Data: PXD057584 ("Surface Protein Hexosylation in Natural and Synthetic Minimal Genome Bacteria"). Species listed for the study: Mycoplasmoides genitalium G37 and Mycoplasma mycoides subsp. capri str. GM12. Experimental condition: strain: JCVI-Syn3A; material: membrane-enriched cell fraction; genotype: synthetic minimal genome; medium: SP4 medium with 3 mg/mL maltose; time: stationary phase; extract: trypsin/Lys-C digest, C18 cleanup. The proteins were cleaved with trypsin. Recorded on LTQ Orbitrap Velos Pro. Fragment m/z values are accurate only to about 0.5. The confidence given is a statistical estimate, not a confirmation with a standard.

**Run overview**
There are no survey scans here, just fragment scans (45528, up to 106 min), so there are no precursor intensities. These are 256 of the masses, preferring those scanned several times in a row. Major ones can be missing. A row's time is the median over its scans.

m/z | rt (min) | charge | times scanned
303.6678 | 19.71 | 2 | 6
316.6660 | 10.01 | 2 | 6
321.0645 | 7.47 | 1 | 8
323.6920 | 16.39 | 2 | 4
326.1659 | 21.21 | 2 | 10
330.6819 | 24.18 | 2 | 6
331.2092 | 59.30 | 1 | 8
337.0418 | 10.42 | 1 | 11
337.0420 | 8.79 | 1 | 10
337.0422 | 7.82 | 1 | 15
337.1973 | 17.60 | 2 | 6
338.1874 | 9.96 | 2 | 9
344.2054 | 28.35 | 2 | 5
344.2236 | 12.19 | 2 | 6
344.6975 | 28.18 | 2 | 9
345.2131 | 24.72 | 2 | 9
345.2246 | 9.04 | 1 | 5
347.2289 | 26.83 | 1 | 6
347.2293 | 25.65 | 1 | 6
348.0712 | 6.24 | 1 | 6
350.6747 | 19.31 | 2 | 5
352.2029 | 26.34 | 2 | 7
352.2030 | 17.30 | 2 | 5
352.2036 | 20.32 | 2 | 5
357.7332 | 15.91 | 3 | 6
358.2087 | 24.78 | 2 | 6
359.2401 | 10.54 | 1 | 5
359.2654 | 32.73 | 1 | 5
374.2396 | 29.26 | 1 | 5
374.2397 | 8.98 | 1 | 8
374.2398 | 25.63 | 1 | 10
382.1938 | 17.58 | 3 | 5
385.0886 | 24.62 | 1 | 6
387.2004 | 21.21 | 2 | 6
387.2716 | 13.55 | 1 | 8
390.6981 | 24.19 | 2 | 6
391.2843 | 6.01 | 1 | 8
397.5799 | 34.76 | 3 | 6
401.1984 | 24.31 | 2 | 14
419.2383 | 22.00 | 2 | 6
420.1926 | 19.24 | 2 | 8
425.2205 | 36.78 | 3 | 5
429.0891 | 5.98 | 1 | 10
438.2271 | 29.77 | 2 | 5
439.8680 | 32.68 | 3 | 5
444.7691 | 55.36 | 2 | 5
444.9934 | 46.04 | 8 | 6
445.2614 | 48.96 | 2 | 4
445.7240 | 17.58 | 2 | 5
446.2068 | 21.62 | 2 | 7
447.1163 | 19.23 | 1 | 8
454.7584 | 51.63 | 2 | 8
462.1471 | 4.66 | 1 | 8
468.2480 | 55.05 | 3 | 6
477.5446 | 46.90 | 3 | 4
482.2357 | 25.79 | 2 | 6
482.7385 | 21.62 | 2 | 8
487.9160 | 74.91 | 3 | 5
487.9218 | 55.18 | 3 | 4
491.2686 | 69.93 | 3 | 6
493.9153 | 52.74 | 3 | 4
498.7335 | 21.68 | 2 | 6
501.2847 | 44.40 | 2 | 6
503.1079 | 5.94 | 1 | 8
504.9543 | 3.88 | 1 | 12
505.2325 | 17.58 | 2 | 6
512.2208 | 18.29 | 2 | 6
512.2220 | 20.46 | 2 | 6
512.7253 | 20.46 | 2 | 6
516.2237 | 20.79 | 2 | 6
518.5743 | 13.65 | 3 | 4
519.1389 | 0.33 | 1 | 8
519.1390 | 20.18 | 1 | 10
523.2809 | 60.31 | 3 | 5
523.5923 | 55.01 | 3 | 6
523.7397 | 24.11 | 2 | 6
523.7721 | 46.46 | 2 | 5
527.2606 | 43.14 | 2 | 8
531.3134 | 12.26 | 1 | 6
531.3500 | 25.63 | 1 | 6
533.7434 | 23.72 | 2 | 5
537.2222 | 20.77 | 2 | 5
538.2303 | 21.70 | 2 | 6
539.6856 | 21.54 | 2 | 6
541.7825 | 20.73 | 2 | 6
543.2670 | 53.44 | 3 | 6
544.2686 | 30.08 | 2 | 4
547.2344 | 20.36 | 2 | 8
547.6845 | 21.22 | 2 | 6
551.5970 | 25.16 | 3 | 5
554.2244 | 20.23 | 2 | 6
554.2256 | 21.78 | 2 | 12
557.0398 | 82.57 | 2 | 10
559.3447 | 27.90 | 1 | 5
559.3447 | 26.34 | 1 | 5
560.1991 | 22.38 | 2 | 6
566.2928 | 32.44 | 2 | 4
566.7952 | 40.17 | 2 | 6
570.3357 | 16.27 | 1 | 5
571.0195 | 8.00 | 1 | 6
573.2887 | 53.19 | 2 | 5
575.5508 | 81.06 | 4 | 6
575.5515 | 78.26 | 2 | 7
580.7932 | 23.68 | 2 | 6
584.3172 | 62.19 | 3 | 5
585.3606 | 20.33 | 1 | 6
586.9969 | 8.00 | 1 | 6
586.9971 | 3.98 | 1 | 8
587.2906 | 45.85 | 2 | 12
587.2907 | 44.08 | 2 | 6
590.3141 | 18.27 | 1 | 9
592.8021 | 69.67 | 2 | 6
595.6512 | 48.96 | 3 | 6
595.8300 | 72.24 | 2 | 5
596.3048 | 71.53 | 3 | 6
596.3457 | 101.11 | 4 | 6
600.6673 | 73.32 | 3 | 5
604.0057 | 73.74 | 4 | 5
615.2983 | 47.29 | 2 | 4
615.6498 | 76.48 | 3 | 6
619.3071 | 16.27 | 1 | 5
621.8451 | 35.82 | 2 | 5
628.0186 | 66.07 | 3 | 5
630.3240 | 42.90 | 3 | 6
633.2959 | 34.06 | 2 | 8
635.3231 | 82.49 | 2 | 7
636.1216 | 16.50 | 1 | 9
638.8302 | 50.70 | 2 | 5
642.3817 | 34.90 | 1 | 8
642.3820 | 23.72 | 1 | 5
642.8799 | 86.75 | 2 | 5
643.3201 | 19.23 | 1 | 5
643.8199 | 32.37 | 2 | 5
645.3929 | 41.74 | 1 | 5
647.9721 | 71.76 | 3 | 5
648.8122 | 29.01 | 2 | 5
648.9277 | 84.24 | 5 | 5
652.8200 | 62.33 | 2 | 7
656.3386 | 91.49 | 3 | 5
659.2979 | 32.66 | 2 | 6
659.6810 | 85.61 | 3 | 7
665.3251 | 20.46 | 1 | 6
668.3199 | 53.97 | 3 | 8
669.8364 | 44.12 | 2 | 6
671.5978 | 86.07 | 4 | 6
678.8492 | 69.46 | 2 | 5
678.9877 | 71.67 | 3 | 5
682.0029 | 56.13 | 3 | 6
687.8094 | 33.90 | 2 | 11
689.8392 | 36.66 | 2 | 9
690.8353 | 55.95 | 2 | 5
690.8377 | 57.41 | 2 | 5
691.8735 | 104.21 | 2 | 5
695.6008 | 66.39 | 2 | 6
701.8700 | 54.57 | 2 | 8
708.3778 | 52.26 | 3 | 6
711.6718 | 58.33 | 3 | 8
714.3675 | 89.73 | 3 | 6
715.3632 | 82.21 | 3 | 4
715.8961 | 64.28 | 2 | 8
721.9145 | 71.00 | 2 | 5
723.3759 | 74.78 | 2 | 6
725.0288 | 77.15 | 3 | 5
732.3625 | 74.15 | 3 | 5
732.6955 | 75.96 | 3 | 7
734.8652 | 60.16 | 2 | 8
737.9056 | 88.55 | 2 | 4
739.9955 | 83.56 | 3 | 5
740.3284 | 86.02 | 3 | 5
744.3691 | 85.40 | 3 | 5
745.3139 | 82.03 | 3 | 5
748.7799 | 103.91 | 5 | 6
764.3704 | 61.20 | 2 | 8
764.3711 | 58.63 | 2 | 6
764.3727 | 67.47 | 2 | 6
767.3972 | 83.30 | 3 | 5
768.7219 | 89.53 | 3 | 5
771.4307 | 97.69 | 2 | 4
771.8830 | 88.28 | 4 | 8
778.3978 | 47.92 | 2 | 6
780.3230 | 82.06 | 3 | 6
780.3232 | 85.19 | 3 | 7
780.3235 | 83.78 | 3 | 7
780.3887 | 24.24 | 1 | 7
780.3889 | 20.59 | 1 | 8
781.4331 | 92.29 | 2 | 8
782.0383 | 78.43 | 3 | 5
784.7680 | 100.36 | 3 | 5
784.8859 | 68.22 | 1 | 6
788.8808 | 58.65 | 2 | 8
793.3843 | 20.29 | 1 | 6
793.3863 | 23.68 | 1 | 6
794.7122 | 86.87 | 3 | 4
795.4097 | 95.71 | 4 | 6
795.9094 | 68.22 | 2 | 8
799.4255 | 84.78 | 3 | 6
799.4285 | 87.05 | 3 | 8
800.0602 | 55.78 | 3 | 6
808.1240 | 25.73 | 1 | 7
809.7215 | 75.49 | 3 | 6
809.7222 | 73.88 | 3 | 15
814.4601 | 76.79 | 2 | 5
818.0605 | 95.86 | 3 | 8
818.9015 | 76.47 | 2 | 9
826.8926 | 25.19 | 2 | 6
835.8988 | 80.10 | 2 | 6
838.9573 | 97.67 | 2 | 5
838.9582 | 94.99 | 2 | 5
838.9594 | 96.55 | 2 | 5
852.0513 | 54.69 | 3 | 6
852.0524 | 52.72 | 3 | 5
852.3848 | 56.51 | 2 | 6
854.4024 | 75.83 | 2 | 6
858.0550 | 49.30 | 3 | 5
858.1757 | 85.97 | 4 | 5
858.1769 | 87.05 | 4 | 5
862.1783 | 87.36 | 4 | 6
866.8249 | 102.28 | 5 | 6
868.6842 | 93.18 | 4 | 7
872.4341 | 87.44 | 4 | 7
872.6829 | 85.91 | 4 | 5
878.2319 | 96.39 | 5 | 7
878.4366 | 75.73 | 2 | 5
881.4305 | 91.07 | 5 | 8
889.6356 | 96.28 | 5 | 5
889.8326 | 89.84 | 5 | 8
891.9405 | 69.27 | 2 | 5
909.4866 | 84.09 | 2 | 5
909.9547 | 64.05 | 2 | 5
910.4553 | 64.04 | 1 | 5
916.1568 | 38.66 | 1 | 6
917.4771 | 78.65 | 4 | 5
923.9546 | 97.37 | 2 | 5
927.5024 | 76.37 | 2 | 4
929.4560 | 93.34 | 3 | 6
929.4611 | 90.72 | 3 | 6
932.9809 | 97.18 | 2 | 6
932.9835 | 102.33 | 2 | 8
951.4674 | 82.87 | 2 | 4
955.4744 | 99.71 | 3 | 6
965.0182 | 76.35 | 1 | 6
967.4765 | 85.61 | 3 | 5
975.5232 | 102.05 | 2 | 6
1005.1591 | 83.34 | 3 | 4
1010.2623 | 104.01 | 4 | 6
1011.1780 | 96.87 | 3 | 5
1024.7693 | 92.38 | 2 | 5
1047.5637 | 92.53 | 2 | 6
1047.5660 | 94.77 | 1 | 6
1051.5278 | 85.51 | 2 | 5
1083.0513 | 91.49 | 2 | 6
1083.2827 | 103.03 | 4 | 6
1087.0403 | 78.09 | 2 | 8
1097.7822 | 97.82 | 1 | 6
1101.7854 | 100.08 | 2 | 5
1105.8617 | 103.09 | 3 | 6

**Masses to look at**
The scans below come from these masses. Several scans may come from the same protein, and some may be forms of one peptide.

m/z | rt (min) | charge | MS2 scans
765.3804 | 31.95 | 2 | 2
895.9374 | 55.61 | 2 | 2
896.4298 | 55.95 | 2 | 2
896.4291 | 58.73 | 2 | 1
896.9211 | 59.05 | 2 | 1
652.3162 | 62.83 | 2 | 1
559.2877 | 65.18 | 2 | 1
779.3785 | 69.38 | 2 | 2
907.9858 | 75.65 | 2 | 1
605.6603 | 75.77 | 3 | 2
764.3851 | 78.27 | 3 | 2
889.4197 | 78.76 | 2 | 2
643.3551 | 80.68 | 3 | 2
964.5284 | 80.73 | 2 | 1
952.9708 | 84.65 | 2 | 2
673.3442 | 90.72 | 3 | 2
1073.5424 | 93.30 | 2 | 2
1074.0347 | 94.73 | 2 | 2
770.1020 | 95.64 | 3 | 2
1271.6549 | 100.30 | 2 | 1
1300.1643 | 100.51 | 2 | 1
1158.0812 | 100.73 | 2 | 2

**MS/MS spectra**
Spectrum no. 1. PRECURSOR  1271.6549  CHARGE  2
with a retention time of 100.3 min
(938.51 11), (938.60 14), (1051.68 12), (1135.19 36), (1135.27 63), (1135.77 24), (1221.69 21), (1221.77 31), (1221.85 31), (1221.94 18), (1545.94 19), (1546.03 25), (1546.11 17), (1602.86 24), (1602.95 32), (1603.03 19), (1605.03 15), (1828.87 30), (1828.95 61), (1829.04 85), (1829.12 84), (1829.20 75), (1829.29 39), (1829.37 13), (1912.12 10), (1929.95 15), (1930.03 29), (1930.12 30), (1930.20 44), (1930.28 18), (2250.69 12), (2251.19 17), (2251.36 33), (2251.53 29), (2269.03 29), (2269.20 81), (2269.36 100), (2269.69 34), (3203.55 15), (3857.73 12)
Suggested sequence: IC(cam)PIETPEGPNIGLINNLSTYAR 90%
Source protein: DNA-directed RNA polymerase subunit beta (rpoB, Q6MRX6, Mycoplasma mycoides)
Ions assigned: y8 938.60 | y9 1051.68 | y11 1221.77 | y14 1546.03 | y15 1602.95 | y17 1829.04 | y18 1930.20 | y21 2269.36 | y21^2 1135.27 | b15 1605.03 | y18-H2O 1912.12 | y21-H2O 2251.19

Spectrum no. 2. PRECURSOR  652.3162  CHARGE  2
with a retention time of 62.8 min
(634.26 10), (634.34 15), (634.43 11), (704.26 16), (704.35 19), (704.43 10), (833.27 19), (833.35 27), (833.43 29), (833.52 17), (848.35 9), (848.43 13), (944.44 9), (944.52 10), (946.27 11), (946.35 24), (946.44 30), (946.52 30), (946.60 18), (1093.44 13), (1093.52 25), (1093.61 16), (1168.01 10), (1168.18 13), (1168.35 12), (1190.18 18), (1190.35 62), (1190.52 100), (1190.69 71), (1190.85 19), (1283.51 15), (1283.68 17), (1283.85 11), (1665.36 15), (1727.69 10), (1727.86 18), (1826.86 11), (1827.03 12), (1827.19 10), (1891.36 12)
Suggested sequence: IPFLENDDANR 99%
Source protein: DNA-directed RNA polymerase subunit beta (rpoB, Q6MRX6, Mycoplasma mycoides)
Ions assigned: y6 704.35 | y7 833.43 | y8 946.44 | y9 1093.52 | y10 1190.52 | b8 944.52

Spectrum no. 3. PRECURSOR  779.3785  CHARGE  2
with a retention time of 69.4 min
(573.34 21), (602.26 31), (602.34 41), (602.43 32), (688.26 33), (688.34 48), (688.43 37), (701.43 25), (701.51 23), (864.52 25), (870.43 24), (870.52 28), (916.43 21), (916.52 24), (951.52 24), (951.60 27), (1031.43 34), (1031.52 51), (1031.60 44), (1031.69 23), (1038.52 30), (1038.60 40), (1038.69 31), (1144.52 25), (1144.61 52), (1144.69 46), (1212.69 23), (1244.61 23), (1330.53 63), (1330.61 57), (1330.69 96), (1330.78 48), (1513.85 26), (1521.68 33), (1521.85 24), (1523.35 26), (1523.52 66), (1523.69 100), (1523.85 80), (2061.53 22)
Suggested sequence: NIGEIDDIDNLGNR 90%
Source protein: DNA-directed RNA polymerase subunit beta (rpoB, Q6MRX6, Mycoplasma mycoides)
Ions assigned: y5 573.34 | y6 688.34 | y8 916.52 | y9 1031.52 | y10 1144.61 | y12 1330.69 | b8 870.52 | b11 1212.69

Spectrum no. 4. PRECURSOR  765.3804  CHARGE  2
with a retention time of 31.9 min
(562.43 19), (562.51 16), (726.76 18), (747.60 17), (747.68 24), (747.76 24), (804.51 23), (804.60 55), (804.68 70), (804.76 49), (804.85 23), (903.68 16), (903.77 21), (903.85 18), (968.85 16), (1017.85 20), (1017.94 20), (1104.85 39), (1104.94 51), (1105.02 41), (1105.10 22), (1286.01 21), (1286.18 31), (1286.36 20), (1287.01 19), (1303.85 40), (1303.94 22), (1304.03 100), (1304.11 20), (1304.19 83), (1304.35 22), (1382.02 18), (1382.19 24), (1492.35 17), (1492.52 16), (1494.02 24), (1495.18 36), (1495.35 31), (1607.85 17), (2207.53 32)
Suggested sequence: IIAQSNVNQDENGK 85%
Source protein: DNA-directed RNA polymerase subunit beta (rpoB, Q6MRX6, Mycoplasma mycoides)
Ions assigned: y5 562.43 | y7 804.68 | y8 903.77 | y9 1017.85 | y10 1104.94 | y12 1304.03 | b7 726.76 | b9 968.85 | y12-H2O 1286.01

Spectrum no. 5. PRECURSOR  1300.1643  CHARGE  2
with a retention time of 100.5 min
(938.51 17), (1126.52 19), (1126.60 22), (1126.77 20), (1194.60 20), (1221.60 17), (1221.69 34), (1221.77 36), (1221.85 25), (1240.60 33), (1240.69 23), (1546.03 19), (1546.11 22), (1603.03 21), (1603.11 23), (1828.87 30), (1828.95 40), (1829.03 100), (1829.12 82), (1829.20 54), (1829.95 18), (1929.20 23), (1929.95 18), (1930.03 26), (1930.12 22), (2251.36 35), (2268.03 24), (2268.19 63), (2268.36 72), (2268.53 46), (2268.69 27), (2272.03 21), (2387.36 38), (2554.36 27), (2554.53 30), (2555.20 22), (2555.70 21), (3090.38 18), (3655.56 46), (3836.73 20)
Suggested sequence: (cam)-IC(cam)PIETPEGPNIGLINNLSTYAR 35%
Source protein: DNA-directed RNA polymerase subunit beta (rpoB, Q6MRX6, Mycoplasma mycoides), if the peptide is right
Ions assigned: y8 938.51 | y11 1221.77 | y14 1546.11 | y15 1603.11 | y17 1829.03 | y18 1929.95 | y21-H2O^2 1126.52

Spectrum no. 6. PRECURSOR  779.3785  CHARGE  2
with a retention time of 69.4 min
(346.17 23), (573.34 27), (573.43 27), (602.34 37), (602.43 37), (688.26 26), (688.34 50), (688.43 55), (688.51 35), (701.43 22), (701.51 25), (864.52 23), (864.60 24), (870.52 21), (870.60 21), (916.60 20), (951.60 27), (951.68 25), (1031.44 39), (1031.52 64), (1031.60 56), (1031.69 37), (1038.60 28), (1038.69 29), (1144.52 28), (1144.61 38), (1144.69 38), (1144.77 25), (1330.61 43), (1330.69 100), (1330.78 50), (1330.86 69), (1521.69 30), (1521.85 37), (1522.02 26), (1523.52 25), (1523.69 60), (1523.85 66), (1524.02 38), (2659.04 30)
Same precursor as scan 3 and at about the same time. Shared peaks include scan 3's b8, y5, y6, y8, y9, y10 and y12.
Suggested sequence: NIGEIDDIDNLGNR 90%
Source protein: DNA-directed RNA polymerase subunit beta (rpoB, Q6MRX6, Mycoplasma mycoides)
Ions assigned: y3 346.17 | y5 573.34 | y6 688.43 | y8 916.60 | y9 1031.52 | y10 1144.69 | y12 1330.69 | b8 870.60

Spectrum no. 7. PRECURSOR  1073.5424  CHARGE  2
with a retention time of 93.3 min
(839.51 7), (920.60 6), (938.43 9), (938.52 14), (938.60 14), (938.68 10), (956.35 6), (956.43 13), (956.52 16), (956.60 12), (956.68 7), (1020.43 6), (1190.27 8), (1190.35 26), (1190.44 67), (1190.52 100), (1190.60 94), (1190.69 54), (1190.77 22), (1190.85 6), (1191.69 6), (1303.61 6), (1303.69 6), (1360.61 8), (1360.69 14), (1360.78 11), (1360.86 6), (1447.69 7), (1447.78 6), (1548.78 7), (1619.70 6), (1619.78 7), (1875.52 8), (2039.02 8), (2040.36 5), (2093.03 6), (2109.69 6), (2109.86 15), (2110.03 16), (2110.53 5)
Suggested sequence: QIVSVATSGIPFLENDDANR 90%
Source protein: DNA-directed RNA polymerase subunit beta (rpoB, Q6MRX6, Mycoplasma mycoides)
Ions assigned: y10 1190.52 | y11 1303.61 | y12 1360.69 | y13 1447.69 | y14 1548.78 | y15 1619.78 | b10 956.52 | b10-H2O 938.60

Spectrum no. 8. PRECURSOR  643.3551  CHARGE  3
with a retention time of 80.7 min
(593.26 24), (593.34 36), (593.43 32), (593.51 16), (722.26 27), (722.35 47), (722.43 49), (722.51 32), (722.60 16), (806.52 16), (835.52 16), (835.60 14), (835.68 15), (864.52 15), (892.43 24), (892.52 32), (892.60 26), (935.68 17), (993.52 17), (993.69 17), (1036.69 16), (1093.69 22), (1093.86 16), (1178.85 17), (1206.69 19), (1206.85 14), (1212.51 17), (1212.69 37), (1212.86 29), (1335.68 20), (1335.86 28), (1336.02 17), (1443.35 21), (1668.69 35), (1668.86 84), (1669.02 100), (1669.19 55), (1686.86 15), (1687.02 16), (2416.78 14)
Suggested sequence: IKPESPIVATGIEFEAAR 90%
Source protein: DNA-directed RNA polymerase subunit beta (rpoB, Q6MRX6, Mycoplasma mycoides)
Ions assigned: y5 593.34 | y6 722.43 | y7 835.52 | y8 892.52 | y9 993.52 | y16 1687.02 | b8 864.52 | b9 935.68 | b10 1036.69 | b11 1093.69 | b12 1206.69 | b13 1335.86 | b15^2 806.52

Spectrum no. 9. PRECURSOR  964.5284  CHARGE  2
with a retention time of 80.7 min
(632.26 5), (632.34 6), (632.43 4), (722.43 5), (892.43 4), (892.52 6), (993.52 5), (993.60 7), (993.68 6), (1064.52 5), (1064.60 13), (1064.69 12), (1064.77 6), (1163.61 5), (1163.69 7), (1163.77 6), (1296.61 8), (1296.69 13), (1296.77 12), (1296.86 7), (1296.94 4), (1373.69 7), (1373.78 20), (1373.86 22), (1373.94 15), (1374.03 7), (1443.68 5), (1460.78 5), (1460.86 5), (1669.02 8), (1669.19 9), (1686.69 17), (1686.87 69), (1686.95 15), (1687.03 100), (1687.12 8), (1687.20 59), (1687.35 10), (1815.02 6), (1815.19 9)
Same neutral mass as scan 8, at another charge and at about the same time. Recurring here: that scan's y6, y8, y9 and y16.
Suggested sequence: IKPESPIVATGIEFEAAR 99%
Source protein: DNA-directed RNA polymerase subunit beta (rpoB, Q6MRX6, Mycoplasma mycoides)
Ions assigned: y6 722.43 | y8 892.52 | y9 993.60 | y10 1064.60 | y11 1163.69 | y13 1373.86 | y14 1460.78 | y16 1687.03 | y17 1815.19 | y16-H2O 1669.02

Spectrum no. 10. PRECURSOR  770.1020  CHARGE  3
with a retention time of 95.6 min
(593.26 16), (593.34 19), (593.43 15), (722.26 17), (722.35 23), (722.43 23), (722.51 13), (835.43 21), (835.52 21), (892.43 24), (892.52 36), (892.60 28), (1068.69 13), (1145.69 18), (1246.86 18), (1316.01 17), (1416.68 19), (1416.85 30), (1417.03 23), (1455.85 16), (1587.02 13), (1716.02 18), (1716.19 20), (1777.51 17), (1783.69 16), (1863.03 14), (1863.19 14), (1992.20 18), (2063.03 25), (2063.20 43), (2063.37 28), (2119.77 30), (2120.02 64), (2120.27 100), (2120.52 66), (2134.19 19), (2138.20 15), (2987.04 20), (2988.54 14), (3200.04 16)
Against scan 8, the neutral mass is about 380.24 Da heavier. Shared peaks include that scan's y5, y6, y7 and y8. Shifted by that mass: scan 8's b9 to 1316.01 (b13 here), b10 to 1416.85 (b14 here), b12 to 1587.02 (b16 here), b13 to 1716.19 (b17 here).
Suggested sequence: AVPLIKPESPIVATGIEFEAAR 99%
Source protein: DNA-directed RNA polymerase subunit beta (rpoB, Q6MRX6, Mycoplasma mycoides)
Ions assigned: y5 593.34 | y6 722.35 | y7 835.43 | y8 892.52 | y20 2138.20 | b11 1145.69 | b13 1316.01 | b14 1416.85 | b16 1587.02 | b17 1716.19 | b18 1863.03 | b19 1992.20 | b20 2063.20 | b21 2134.19 | b15-H2O 1455.85

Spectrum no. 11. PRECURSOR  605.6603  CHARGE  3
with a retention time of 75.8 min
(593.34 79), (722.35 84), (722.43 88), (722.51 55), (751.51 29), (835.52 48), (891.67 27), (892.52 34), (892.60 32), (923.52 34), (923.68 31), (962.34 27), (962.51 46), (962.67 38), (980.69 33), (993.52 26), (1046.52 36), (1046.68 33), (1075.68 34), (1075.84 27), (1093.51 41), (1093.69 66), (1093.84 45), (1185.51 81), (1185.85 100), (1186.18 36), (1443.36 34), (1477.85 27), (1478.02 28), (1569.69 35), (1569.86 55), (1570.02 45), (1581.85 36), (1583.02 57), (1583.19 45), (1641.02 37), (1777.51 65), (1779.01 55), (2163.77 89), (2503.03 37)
Compared with scan 9, this peptide measures about 113.08 Da lighter. Shared peaks include that scan's y6, y8 and y9.
Suggested sequence: KPESPIVATGIEFEAAR 99%
Source protein: DNA-directed RNA polymerase subunit beta (rpoB, Q6MRX6, Mycoplasma mycoides)
Ions assigned: y5 593.34 | y6 722.43 | y7 835.52 | y8 892.52 | y9 993.52 | b7 751.51 | b9 923.52 | b10 980.69 | b11 1093.69 | b15 1569.86 | b16 1641.02 | b11-H2O 1075.84

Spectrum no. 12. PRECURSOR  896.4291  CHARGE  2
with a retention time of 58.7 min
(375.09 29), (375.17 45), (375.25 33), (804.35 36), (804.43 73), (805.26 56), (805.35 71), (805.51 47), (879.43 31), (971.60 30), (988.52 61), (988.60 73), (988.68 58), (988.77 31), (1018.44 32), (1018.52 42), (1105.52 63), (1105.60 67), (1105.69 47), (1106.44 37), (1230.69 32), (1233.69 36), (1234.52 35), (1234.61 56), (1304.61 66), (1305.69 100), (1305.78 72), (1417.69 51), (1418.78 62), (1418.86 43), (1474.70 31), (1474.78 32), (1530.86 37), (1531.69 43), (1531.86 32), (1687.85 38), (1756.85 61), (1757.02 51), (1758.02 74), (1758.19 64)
Relative to scan 4, the neutral mass is about 262.10 Da heavier. Recurring here: that scan's y7. Shifted by that mass: that scan's b7 to 988.60 (b9 here), b9 to 1230.69 (b11 here).
Suggested sequence: NFIIAQSN(deam)VNQDENGK 90%
Source protein: DNA-directed RNA polymerase subunit beta (rpoB, Q6MRX6, Mycoplasma mycoides)
Ions assigned: y7 804.43 | y9 1018.52 | y10 1105.60 | y11 1233.69 | y12 1304.61 | y13 1417.69 | y14 1530.86 | b3 375.17 | b9 988.60 | b11 1230.69 | b13 1474.78 | b9-NH3 971.60 | y14 13C 1531.69

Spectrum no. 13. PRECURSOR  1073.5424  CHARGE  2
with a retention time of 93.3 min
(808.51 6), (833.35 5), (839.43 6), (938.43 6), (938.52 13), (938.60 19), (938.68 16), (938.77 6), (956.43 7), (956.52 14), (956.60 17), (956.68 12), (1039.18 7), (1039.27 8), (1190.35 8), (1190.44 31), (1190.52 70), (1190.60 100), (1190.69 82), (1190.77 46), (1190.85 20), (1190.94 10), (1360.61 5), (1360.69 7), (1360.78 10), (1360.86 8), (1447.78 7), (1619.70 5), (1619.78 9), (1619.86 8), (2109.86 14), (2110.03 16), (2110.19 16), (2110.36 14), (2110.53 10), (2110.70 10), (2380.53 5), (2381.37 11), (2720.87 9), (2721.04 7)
The same precursor as scan 7 and at about the same time. The peaks in common include scan 7's b10, y10, y12, y13 and y15.
Suggested sequence: QIVSVATSGIPFLENDDANR 90%
Source protein: DNA-directed RNA polymerase subunit beta (rpoB, Q6MRX6, Mycoplasma mycoides)
Ions assigned: y7 833.35 | y10 1190.60 | y12 1360.78 | y13 1447.78 | y15 1619.78 | b10 956.60 | b10-H2O 938.60

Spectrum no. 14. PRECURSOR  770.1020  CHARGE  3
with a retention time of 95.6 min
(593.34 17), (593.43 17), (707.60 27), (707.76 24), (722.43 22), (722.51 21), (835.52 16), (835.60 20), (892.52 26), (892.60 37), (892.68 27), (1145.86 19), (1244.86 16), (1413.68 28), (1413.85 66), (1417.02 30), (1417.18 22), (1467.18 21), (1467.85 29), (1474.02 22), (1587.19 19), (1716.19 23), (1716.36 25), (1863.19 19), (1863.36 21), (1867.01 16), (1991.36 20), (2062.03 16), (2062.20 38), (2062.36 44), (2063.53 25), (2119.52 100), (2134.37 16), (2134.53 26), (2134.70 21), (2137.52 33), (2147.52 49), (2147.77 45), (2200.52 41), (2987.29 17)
The same precursor as scan 10 and at about the same time. Recurring here: that scan's b16, b17, b18, b21, y5, y6, y7 and y8.
Suggested sequence: AVPLIKPESPIVATGIEFEAAR 85%
Source protein: DNA-directed RNA polymerase subunit beta (rpoB, Q6MRX6, Mycoplasma mycoides)
Ions assigned: y5 593.43 | y6 722.43 | y7 835.60 | y8 892.60 | b11 1145.86 | b12 1244.86 | b14 1417.02 | b15 1474.02 | b16 1587.19 | b17 1716.36 | b18 1863.36 | b21 2134.53 | y20-H2O^3 707.76

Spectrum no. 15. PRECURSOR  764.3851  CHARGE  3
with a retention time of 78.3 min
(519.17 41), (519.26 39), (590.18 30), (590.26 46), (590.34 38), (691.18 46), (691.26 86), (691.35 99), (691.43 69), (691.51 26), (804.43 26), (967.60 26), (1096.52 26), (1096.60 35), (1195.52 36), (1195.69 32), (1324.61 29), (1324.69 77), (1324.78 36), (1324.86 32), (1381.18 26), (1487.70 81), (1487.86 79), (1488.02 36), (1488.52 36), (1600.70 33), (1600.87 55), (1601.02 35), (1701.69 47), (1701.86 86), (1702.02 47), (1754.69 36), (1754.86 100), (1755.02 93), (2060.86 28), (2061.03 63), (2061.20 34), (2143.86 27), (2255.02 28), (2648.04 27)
Suggested sequence: VIN(deam)GIIQNDQVEYLTADQEK 45%; VINGIIQNDQ(deam)VEYLTADQEK 25%; VINGIIQ(deam)NDQVEYLTADQEK 10%; VINGIIQN(deam)DQVEYLTADQEK 10%
The doubt is over which residue is modified.
Source protein: DNA-directed RNA polymerase subunit beta (rpoB, Q6MRX6, Mycoplasma mycoides)
Ions assigned, assuming the first: y4 519.17 | y5 590.26 | y6 691.35 | y7 804.43 | y8 967.60 | b12 1324.69 | b13 1487.70 | b14 1600.87 | b15 1701.86 | y18-H2O 2060.86 | y9 or b10 1096.52 | y10 or b11 1195.52

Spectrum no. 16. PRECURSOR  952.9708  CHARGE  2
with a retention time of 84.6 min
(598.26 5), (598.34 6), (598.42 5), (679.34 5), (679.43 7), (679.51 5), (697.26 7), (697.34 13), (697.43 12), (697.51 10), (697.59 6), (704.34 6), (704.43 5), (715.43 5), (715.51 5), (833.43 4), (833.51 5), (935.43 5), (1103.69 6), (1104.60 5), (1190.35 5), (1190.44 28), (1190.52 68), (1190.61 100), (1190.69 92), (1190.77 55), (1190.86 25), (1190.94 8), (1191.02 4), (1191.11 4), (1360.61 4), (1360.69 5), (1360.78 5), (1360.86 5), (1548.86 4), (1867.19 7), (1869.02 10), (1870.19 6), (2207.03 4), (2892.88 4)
Relative to scan 7, this peptide measures about 241.14 Da lighter. The peaks in common include that scan's y10, y12 and y14. Shifted by that mass: that scan's b10 to 715.43 (b8 here).
Suggested sequence: VSVATSGIPFLENDDANR 90%
Source protein: DNA-directed RNA polymerase subunit beta (rpoB, Q6MRX6, Mycoplasma mycoides)
Ions assigned: y6 704.34 | y7 833.51 | y10 1190.61 | y12 1360.78 | y14 1548.86 | b8 715.43 | b8-H2O 697.34

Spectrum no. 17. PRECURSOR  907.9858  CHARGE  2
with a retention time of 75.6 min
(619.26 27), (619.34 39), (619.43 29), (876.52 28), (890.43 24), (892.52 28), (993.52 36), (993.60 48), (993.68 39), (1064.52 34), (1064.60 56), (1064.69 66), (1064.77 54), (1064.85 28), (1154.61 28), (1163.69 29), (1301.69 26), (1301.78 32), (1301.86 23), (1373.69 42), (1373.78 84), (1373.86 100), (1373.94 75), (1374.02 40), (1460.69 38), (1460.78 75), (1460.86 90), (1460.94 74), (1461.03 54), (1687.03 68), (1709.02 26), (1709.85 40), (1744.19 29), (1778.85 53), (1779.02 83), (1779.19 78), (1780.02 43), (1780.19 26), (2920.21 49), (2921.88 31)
Compared with scan 9, the neutral mass is about 113.09 Da lighter. Shared peaks include that scan's y8, y9, y10, y11, y13, y14 and y16.
Suggested sequence: KPESPIVATGIEFEAAR 90%
Source protein: DNA-directed RNA polymerase subunit beta (rpoB, Q6MRX6, Mycoplasma mycoides)
Ions assigned: y8 892.52 | y9 993.60 | y10 1064.69 | y11 1163.69 | y13 1373.86 | y14 1460.86 | y16 1687.03

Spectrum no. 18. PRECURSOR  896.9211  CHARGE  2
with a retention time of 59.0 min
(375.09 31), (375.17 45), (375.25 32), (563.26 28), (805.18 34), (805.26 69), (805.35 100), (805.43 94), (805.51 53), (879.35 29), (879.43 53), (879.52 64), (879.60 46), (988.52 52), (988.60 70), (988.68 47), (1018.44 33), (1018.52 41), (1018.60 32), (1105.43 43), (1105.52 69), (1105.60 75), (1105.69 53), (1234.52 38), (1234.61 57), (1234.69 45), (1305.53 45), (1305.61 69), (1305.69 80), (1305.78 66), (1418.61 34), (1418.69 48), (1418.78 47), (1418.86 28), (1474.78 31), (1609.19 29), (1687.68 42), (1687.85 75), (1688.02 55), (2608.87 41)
Compared with scan 12, this peptide measures about 0.98 Da heavier. Recurring here: scan 12's b3, b9, b13, y9 and y10.
Suggested sequence: NFIIAQ(deam)SNVNQDEN(deam)GK 98%
Source protein: DNA-directed RNA polymerase subunit beta (rpoB, Q6MRX6, Mycoplasma mycoides)
Ions assigned: y5 563.26 | y7 805.35 | y9 1018.52 | y10 1105.60 | y11 1234.61 | y12 1305.69 | y13 1418.69 | b3 375.17 | b9 988.60 | b13 1474.78

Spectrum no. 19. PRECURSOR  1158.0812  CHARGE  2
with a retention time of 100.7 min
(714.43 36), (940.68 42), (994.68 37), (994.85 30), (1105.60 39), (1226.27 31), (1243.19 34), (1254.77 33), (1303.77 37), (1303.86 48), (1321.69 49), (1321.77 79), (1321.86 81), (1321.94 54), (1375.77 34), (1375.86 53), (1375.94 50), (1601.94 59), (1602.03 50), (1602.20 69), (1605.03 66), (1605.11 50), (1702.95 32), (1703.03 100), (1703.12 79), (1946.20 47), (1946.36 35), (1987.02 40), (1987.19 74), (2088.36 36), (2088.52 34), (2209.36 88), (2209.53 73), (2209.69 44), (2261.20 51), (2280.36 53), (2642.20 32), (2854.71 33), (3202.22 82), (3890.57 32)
Compared with scan 1, the neutral mass is about 227.15 Da lighter. The peaks in common include scan 1's b15. Moved by the same mass: that scan's y11 to 994.68 (y9 here), y15 to 1375.86 (y13 here), y17 to 1602.20 (y15 here), y18 to 1703.03 (y16 here).
Suggested sequence: IC(cam)PIETPEGPNIGLINNLSTY 85%
Source protein: DNA-directed RNA polymerase subunit beta (rpoB, Q6MRX6, Mycoplasma mycoides)
Ions assigned: y9 994.68 | y13 1375.86 | y15 1602.20 | y16 1703.03 | b6 714.43 | b8 940.68 | b12 1321.86 | b15 1605.03 | b18 1946.20 | b12-H2O 1303.86

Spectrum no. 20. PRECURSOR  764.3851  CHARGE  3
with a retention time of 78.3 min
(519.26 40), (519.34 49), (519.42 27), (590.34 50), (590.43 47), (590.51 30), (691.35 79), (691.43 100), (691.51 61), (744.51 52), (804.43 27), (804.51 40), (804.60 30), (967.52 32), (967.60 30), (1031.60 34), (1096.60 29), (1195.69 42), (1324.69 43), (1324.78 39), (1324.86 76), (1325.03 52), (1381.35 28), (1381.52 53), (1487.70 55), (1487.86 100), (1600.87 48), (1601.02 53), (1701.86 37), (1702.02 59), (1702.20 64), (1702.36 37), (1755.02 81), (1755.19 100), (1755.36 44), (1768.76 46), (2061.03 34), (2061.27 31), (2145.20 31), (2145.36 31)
Suggested sequence: VIN(deam)GIIQNDQVEYLTADQEK 55%; VINGIIQ(deam)NDQVEYLTADQEK 10%; VINGIIQN(deam)DQVEYLTADQEK 10%
The doubt is over which residue is modified.
Source protein: DNA-directed RNA polymerase subunit beta (rpoB, Q6MRX6, Mycoplasma mycoides), if the peptide is right
Ions assigned, assuming the first: y4 519.34 | y5 590.34 | y6 691.43 | y7 804.51 | y8 967.52 | b12 1324.86 | b13 1487.86 | b13^2 744.51 | b14 1601.02 | b15 1702.02 | b19 2145.20 | y9 or b10 1096.60 | y10 or b11 1195.69

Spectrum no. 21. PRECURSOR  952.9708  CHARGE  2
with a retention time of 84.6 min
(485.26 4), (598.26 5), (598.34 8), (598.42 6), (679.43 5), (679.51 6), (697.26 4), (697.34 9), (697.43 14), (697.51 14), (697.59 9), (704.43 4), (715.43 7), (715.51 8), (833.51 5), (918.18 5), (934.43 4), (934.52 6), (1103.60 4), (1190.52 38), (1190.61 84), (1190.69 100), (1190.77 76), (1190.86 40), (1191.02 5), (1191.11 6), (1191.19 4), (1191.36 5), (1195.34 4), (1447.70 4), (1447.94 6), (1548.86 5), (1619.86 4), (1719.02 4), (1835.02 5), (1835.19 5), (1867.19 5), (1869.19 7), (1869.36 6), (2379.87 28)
Same precursor as scan 16 and at about the same time. Recurring here: that scan's b8, y6, y7, y10 and y14.
Suggested sequence: VSVATSGIPFLENDDANR 90%
Source protein: DNA-directed RNA polymerase subunit beta (rpoB, Q6MRX6, Mycoplasma mycoides)
Ions assigned: y6 704.43 | y7 833.51 | y10 1190.69 | y13 1447.94 | y14 1548.86 | y15 1619.86 | y16 1719.02 | b8 715.51 | b8-H2O 697.43

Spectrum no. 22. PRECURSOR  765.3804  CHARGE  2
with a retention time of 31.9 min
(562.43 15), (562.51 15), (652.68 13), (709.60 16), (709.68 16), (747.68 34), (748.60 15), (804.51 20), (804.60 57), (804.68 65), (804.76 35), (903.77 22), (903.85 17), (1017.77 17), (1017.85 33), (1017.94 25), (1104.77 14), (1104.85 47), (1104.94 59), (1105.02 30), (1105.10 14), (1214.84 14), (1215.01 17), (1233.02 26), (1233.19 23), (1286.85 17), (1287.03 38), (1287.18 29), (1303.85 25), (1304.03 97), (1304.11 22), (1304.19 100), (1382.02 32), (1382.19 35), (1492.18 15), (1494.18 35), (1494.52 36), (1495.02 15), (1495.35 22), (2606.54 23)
Same precursor as scan 4 and at about the same time. Recurring here: scan 4's y5, y7, y8, y9, y10 and y12.
Suggested sequence: IIAQSNVNQDENGK 90%
Source protein: DNA-directed RNA polymerase subunit beta (rpoB, Q6MRX6, Mycoplasma mycoides)
Ions assigned: y5 562.51 | y7 804.68 | y8 903.77 | y9 1017.85 | y10 1104.94 | y11 1233.02 | y12 1304.03 | y12^2 652.68 | y11-H2O 1215.01 | y12-NH3 1286.85

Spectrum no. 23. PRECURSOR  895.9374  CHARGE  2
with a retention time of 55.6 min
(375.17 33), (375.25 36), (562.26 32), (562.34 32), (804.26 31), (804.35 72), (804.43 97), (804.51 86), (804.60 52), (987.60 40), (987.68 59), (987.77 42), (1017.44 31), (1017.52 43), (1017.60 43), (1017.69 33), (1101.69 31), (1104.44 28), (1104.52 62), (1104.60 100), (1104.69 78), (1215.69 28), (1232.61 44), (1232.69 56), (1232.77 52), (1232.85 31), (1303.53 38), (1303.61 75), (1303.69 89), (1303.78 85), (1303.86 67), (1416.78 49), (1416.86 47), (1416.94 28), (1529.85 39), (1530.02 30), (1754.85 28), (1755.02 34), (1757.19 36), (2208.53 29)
Against scan 4, the neutral mass is about 261.11 Da heavier. The peaks in common include scan 4's y5, y7, y9, y10 and y12. Moved by the same mass: that scan's b7 to 987.68 (b9 here).
Suggested sequence: NFIIAQSNVNQDENGK 99%
Source protein: DNA-directed RNA polymerase subunit beta (rpoB, Q6MRX6, Mycoplasma mycoides)
Ions assigned: y5 562.34 | y7 804.43 | y9 1017.52 | y10 1104.60 | y11 1232.69 | y12 1303.69 | y13 1416.78 | y14 1529.85 | b3 375.25 | b9 987.68 | b10 1101.69 | y11-NH3 1215.69

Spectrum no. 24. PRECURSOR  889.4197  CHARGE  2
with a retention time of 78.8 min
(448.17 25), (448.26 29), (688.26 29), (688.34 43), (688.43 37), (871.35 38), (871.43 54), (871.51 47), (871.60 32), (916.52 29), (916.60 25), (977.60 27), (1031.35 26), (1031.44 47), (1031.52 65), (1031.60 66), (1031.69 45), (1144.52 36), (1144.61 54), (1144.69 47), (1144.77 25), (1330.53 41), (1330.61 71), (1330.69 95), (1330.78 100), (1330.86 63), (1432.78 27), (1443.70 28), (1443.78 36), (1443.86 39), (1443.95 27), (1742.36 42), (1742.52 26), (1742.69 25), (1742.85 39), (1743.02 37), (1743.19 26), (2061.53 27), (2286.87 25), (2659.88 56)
Relative to scan 3, this peptide measures about 220.08 Da heavier. Recurring here: scan 3's y6, y8, y9, y10 and y12. Moved by the same mass: scan 3's b11 to 1432.78 (b12 here).
Suggested sequence: (cam)-YNIGEIDDIDNLGNR 65%
Source protein: DNA-directed RNA polymerase subunit beta (rpoB, Q6MRX6, Mycoplasma mycoides), if the peptide is right
Ions assigned: y6 688.34 | y8 916.52 | y9 1031.60 | y10 1144.61 | y12 1330.78 | y13 1443.86 | b3 448.26 | b8 977.60 | b12 1432.78

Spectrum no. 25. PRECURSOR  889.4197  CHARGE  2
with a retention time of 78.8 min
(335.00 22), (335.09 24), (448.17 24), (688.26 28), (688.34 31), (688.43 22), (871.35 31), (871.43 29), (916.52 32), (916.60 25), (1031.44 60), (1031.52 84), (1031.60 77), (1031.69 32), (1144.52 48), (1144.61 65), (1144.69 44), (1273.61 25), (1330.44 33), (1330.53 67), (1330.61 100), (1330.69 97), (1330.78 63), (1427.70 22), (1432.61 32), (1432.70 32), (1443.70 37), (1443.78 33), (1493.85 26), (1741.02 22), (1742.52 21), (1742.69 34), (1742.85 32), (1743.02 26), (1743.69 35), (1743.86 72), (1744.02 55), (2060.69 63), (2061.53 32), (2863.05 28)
Compared with scan 3, this peptide measures about 220.08 Da heavier. Recurring here: that scan's y6, y8, y9, y10 and y12. Shifted by that mass: that scan's b11 to 1432.61 (b12 here).
Suggested sequence: (cam)-YNIGEIDDIDNLGNR 60%
Source protein: DNA-directed RNA polymerase subunit beta (rpoB, Q6MRX6, Mycoplasma mycoides), if the peptide is right
Ions assigned: y6 688.34 | y8 916.52 | y9 1031.52 | y10 1144.61 | y11 1273.61 | y12 1330.61 | y13 1443.70 | b2 335.09 | b3 448.17 | b12 1432.61

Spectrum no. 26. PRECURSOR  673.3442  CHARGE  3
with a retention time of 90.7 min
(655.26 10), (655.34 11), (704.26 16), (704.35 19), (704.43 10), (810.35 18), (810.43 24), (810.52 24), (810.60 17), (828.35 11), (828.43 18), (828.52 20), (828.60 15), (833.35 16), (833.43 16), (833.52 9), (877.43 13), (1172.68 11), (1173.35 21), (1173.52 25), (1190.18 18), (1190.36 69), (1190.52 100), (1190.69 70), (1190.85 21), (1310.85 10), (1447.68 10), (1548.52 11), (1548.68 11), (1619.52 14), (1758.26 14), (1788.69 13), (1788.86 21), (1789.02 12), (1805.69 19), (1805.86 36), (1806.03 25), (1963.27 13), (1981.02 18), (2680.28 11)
Against scan 16, the neutral mass is about 113.08 Da heavier. Shared peaks include scan 16's y6, y7, y10 and y14. Moved by the same mass: that scan's b8 to 828.52 (b9 here).
Suggested sequence: IVSVATSGIPFLENDDANR 90%
Source protein: DNA-directed RNA polymerase subunit beta (rpoB, Q6MRX6, Mycoplasma mycoides)
Ions assigned: y6 704.35 | y7 833.43 | y10 1190.52 | y13 1447.68 | y14 1548.68 | y15 1619.52 | y15^2 810.35 | y17 1805.86 | b9 828.52 | y10-NH3 1173.52 | y17-NH3 1788.86

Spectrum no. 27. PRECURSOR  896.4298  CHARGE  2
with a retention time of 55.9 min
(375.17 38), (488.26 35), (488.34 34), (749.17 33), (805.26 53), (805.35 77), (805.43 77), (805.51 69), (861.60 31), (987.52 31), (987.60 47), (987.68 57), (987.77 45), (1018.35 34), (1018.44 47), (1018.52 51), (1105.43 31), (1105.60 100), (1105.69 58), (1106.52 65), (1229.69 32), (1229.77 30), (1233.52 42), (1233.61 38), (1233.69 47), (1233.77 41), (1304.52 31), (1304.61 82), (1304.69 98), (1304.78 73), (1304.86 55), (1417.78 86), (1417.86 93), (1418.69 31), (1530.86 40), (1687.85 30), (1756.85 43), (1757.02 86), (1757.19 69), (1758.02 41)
Same precursor as scan 12, but 3 min earlier. A modification may sit on another residue here, which would move the fragments between the two sites. Recurring here: scan 12's b3, y9, y10, y11, y12, y13 and y14.
Suggested sequence: NFIIAQSNVNQDEN(deam)GK 85%
Source protein: DNA-directed RNA polymerase subunit beta (rpoB, Q6MRX6, Mycoplasma mycoides)
Ions assigned: y7 805.35 | y9 1018.52 | y10 1105.60 | y11 1233.69 | y12 1304.69 | y13 1417.86 | y14 1530.86 | b3 375.17 | b4 488.26 | b9 987.68 | b11 1229.69 | y13 13C 1418.69

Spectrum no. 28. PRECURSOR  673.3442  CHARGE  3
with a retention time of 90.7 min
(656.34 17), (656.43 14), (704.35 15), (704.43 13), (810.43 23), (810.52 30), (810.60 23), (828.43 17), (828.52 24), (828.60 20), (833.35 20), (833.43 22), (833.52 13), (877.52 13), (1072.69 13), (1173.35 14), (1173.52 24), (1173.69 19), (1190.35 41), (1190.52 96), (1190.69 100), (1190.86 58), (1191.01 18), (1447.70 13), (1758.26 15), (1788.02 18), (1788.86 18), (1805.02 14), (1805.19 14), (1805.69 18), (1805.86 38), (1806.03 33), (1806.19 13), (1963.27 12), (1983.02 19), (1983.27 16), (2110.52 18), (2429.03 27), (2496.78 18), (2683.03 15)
Same precursor as scan 26 and at about the same time. The peaks in common include scan 26's b9, y6, y7, y10, y13, y15^2 and y17.
Suggested sequence: IVSVATSGIPFLENDDANR 90%
Source protein: DNA-directed RNA polymerase subunit beta (rpoB, Q6MRX6, Mycoplasma mycoides)
Ions assigned: y6 704.35 | y7 833.43 | y10 1190.69 | y13 1447.70 | y15^2 810.52 | y17 1805.86 | b9 828.52 | b11 1072.69 | y10-NH3 1173.52

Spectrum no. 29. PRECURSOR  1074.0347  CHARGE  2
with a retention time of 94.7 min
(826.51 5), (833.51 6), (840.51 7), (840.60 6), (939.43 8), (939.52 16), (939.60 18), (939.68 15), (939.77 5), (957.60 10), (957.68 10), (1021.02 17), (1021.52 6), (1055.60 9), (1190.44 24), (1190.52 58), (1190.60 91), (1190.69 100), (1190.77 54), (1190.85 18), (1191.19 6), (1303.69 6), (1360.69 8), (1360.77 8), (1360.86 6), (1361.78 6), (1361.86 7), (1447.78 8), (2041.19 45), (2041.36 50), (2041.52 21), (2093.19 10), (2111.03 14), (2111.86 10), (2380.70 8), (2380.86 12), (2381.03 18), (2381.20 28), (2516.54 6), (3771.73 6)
Against scan 7, this peptide measures about 0.98 Da heavier. The peaks in common include that scan's y10, y11, y12 and y13.
Suggested sequence: Q(deam)IVSVATSGIPFLENDDANR 70%
Source protein: DNA-directed RNA polymerase subunit beta (rpoB, Q6MRX6, Mycoplasma mycoides), if the peptide is right
Ions assigned: y7 833.51 | y10 1190.69 | y11 1303.69 | y12 1360.69 | y13 1447.78 | b10 957.60 | b9-H2O 826.51 | b10-H2O 939.60

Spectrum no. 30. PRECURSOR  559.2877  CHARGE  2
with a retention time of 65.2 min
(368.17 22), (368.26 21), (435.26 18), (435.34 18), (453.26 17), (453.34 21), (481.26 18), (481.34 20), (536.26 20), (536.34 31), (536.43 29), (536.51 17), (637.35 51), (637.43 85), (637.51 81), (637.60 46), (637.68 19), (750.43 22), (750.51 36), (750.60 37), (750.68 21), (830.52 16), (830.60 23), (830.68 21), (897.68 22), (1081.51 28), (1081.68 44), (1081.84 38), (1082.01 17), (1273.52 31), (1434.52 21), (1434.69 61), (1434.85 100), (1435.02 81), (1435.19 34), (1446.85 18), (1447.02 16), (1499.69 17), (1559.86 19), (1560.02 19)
Suggested sequence: YGFITTPYR 90%
Source protein: DNA-directed RNA polymerase subunit beta (rpoB, Q6MRX6, Mycoplasma mycoides)
Ions assigned: y3 435.34 | y4 536.34 | y5 637.43 | y6 750.60 | y7 897.68 | b3 368.17 | b4 481.34 | a4 453.34

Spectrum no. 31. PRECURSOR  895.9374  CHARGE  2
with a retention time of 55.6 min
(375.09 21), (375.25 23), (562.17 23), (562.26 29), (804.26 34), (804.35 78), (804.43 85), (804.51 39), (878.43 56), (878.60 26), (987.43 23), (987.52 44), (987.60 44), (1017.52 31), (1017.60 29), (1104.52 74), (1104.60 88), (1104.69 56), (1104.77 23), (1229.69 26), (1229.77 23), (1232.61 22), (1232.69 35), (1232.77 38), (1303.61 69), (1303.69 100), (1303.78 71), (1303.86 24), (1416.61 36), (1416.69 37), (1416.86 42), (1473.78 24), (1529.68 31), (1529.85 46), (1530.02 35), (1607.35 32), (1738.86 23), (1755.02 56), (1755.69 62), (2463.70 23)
The same precursor as scan 23 and at about the same time. Recurring here: scan 23's y5, y7, y9, y10, y11, y12, y13 and y14.
Suggested sequence: NFIIAQSNVNQDENGK 99%
Source protein: DNA-directed RNA polymerase subunit beta (rpoB, Q6MRX6, Mycoplasma mycoides)
Ions assigned: y5 562.26 | y7 804.43 | y9 1017.52 | y10 1104.60 | y11 1232.77 | y12 1303.69 | y13 1416.86 | y14 1529.85 | b3 375.25 | b9 987.52 | b11 1229.69 | b13 1473.78

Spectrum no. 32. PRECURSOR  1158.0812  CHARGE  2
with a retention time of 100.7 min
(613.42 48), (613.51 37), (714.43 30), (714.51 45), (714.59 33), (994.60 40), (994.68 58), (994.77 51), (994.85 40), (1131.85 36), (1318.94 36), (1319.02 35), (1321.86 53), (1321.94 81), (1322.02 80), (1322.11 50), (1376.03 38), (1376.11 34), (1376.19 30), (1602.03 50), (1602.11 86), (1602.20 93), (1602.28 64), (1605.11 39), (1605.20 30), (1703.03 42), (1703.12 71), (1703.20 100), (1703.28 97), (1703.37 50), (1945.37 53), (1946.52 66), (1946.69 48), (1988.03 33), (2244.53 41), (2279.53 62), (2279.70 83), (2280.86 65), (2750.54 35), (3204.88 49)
Same precursor as scan 19 and at about the same time. The peaks in common include scan 19's b6, b12, b15, y9, y13, y15 and y16.
Suggested sequence: IC(cam)PIETPEGPNIGLINNLSTY 65%
Source protein: DNA-directed RNA polymerase subunit beta (rpoB, Q6MRX6, Mycoplasma mycoides), if the peptide is right
Ions assigned: y9 994.68 | y12 1318.94 | y13 1376.03 | y15 1602.20 | y16 1703.20 | y18 1945.37 | b5 613.42 | b6 714.51 | b12 1321.94 | b15 1605.11 | y18 13C 1946.52

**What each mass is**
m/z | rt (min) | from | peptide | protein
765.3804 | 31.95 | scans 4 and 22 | IIAQSNVNQDENGK | rpoB
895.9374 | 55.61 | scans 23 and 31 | NFIIAQSNVNQDENGK | rpoB
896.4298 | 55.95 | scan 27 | NFIIAQSNVNQDEN(deam)GK | rpoB
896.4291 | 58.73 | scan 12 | NFIIAQSN(deam)VNQDENGK | rpoB
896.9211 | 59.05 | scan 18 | NFIIAQ(deam)SNVNQDEN(deam)GK | rpoB
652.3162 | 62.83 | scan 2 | IPFLENDDANR | rpoB
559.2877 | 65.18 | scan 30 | YGFITTPYR | rpoB
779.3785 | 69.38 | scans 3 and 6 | NIGEIDDIDNLGNR | rpoB
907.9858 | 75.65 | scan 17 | KPESPIVATGIEFEAAR | rpoB
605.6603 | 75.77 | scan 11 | KPESPIVATGIEFEAAR | rpoB
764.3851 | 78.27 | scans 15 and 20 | VIN(deam)GIIQNDQVEYLTADQEK (uncertain) | rpoB, if the peptide is right
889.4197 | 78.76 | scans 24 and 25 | (cam)-YNIGEIDDIDNLGNR (uncertain) | rpoB, if the peptide is right
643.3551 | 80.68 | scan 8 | IKPESPIVATGIEFEAAR | rpoB
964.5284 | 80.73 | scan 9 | IKPESPIVATGIEFEAAR | rpoB
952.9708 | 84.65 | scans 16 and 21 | VSVATSGIPFLENDDANR | rpoB
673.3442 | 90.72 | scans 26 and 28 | IVSVATSGIPFLENDDANR | rpoB
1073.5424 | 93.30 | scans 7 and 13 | QIVSVATSGIPFLENDDANR | rpoB
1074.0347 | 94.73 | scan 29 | Q(deam)IVSVATSGIPFLENDDANR (uncertain) | rpoB, if the peptide is right
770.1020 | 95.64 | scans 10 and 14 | AVPLIKPESPIVATGIEFEAAR | rpoB
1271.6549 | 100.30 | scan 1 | IC(cam)PIETPEGPNIGLINNLSTYAR | rpoB
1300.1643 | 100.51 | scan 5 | (cam)-IC(cam)PIETPEGPNIGLINNLSTYAR (only a guess) | rpoB, if the peptide is right
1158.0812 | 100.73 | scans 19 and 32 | IC(cam)PIETPEGPNIGLINNLSTY | rpoB

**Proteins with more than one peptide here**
- Scans 1, 2, 3, 4, 6, 7, 8, 9, 10, 11, 12, 13, 14, 15, 16, 17, 18, 19, 21, 22, 23, 26, 27, 28, 30 and 31: 14 peptides of DNA-directed RNA polymerase subunit beta (rpoB, Q6MRX6, Mycoplasma mycoides). These scans cover residues 475-488, 595-617, 621-629, 631-666, 697-716 and 727-748 of its 1291 residues. Scans 5, 20, 24, 25, 29 and 32 may belong here too.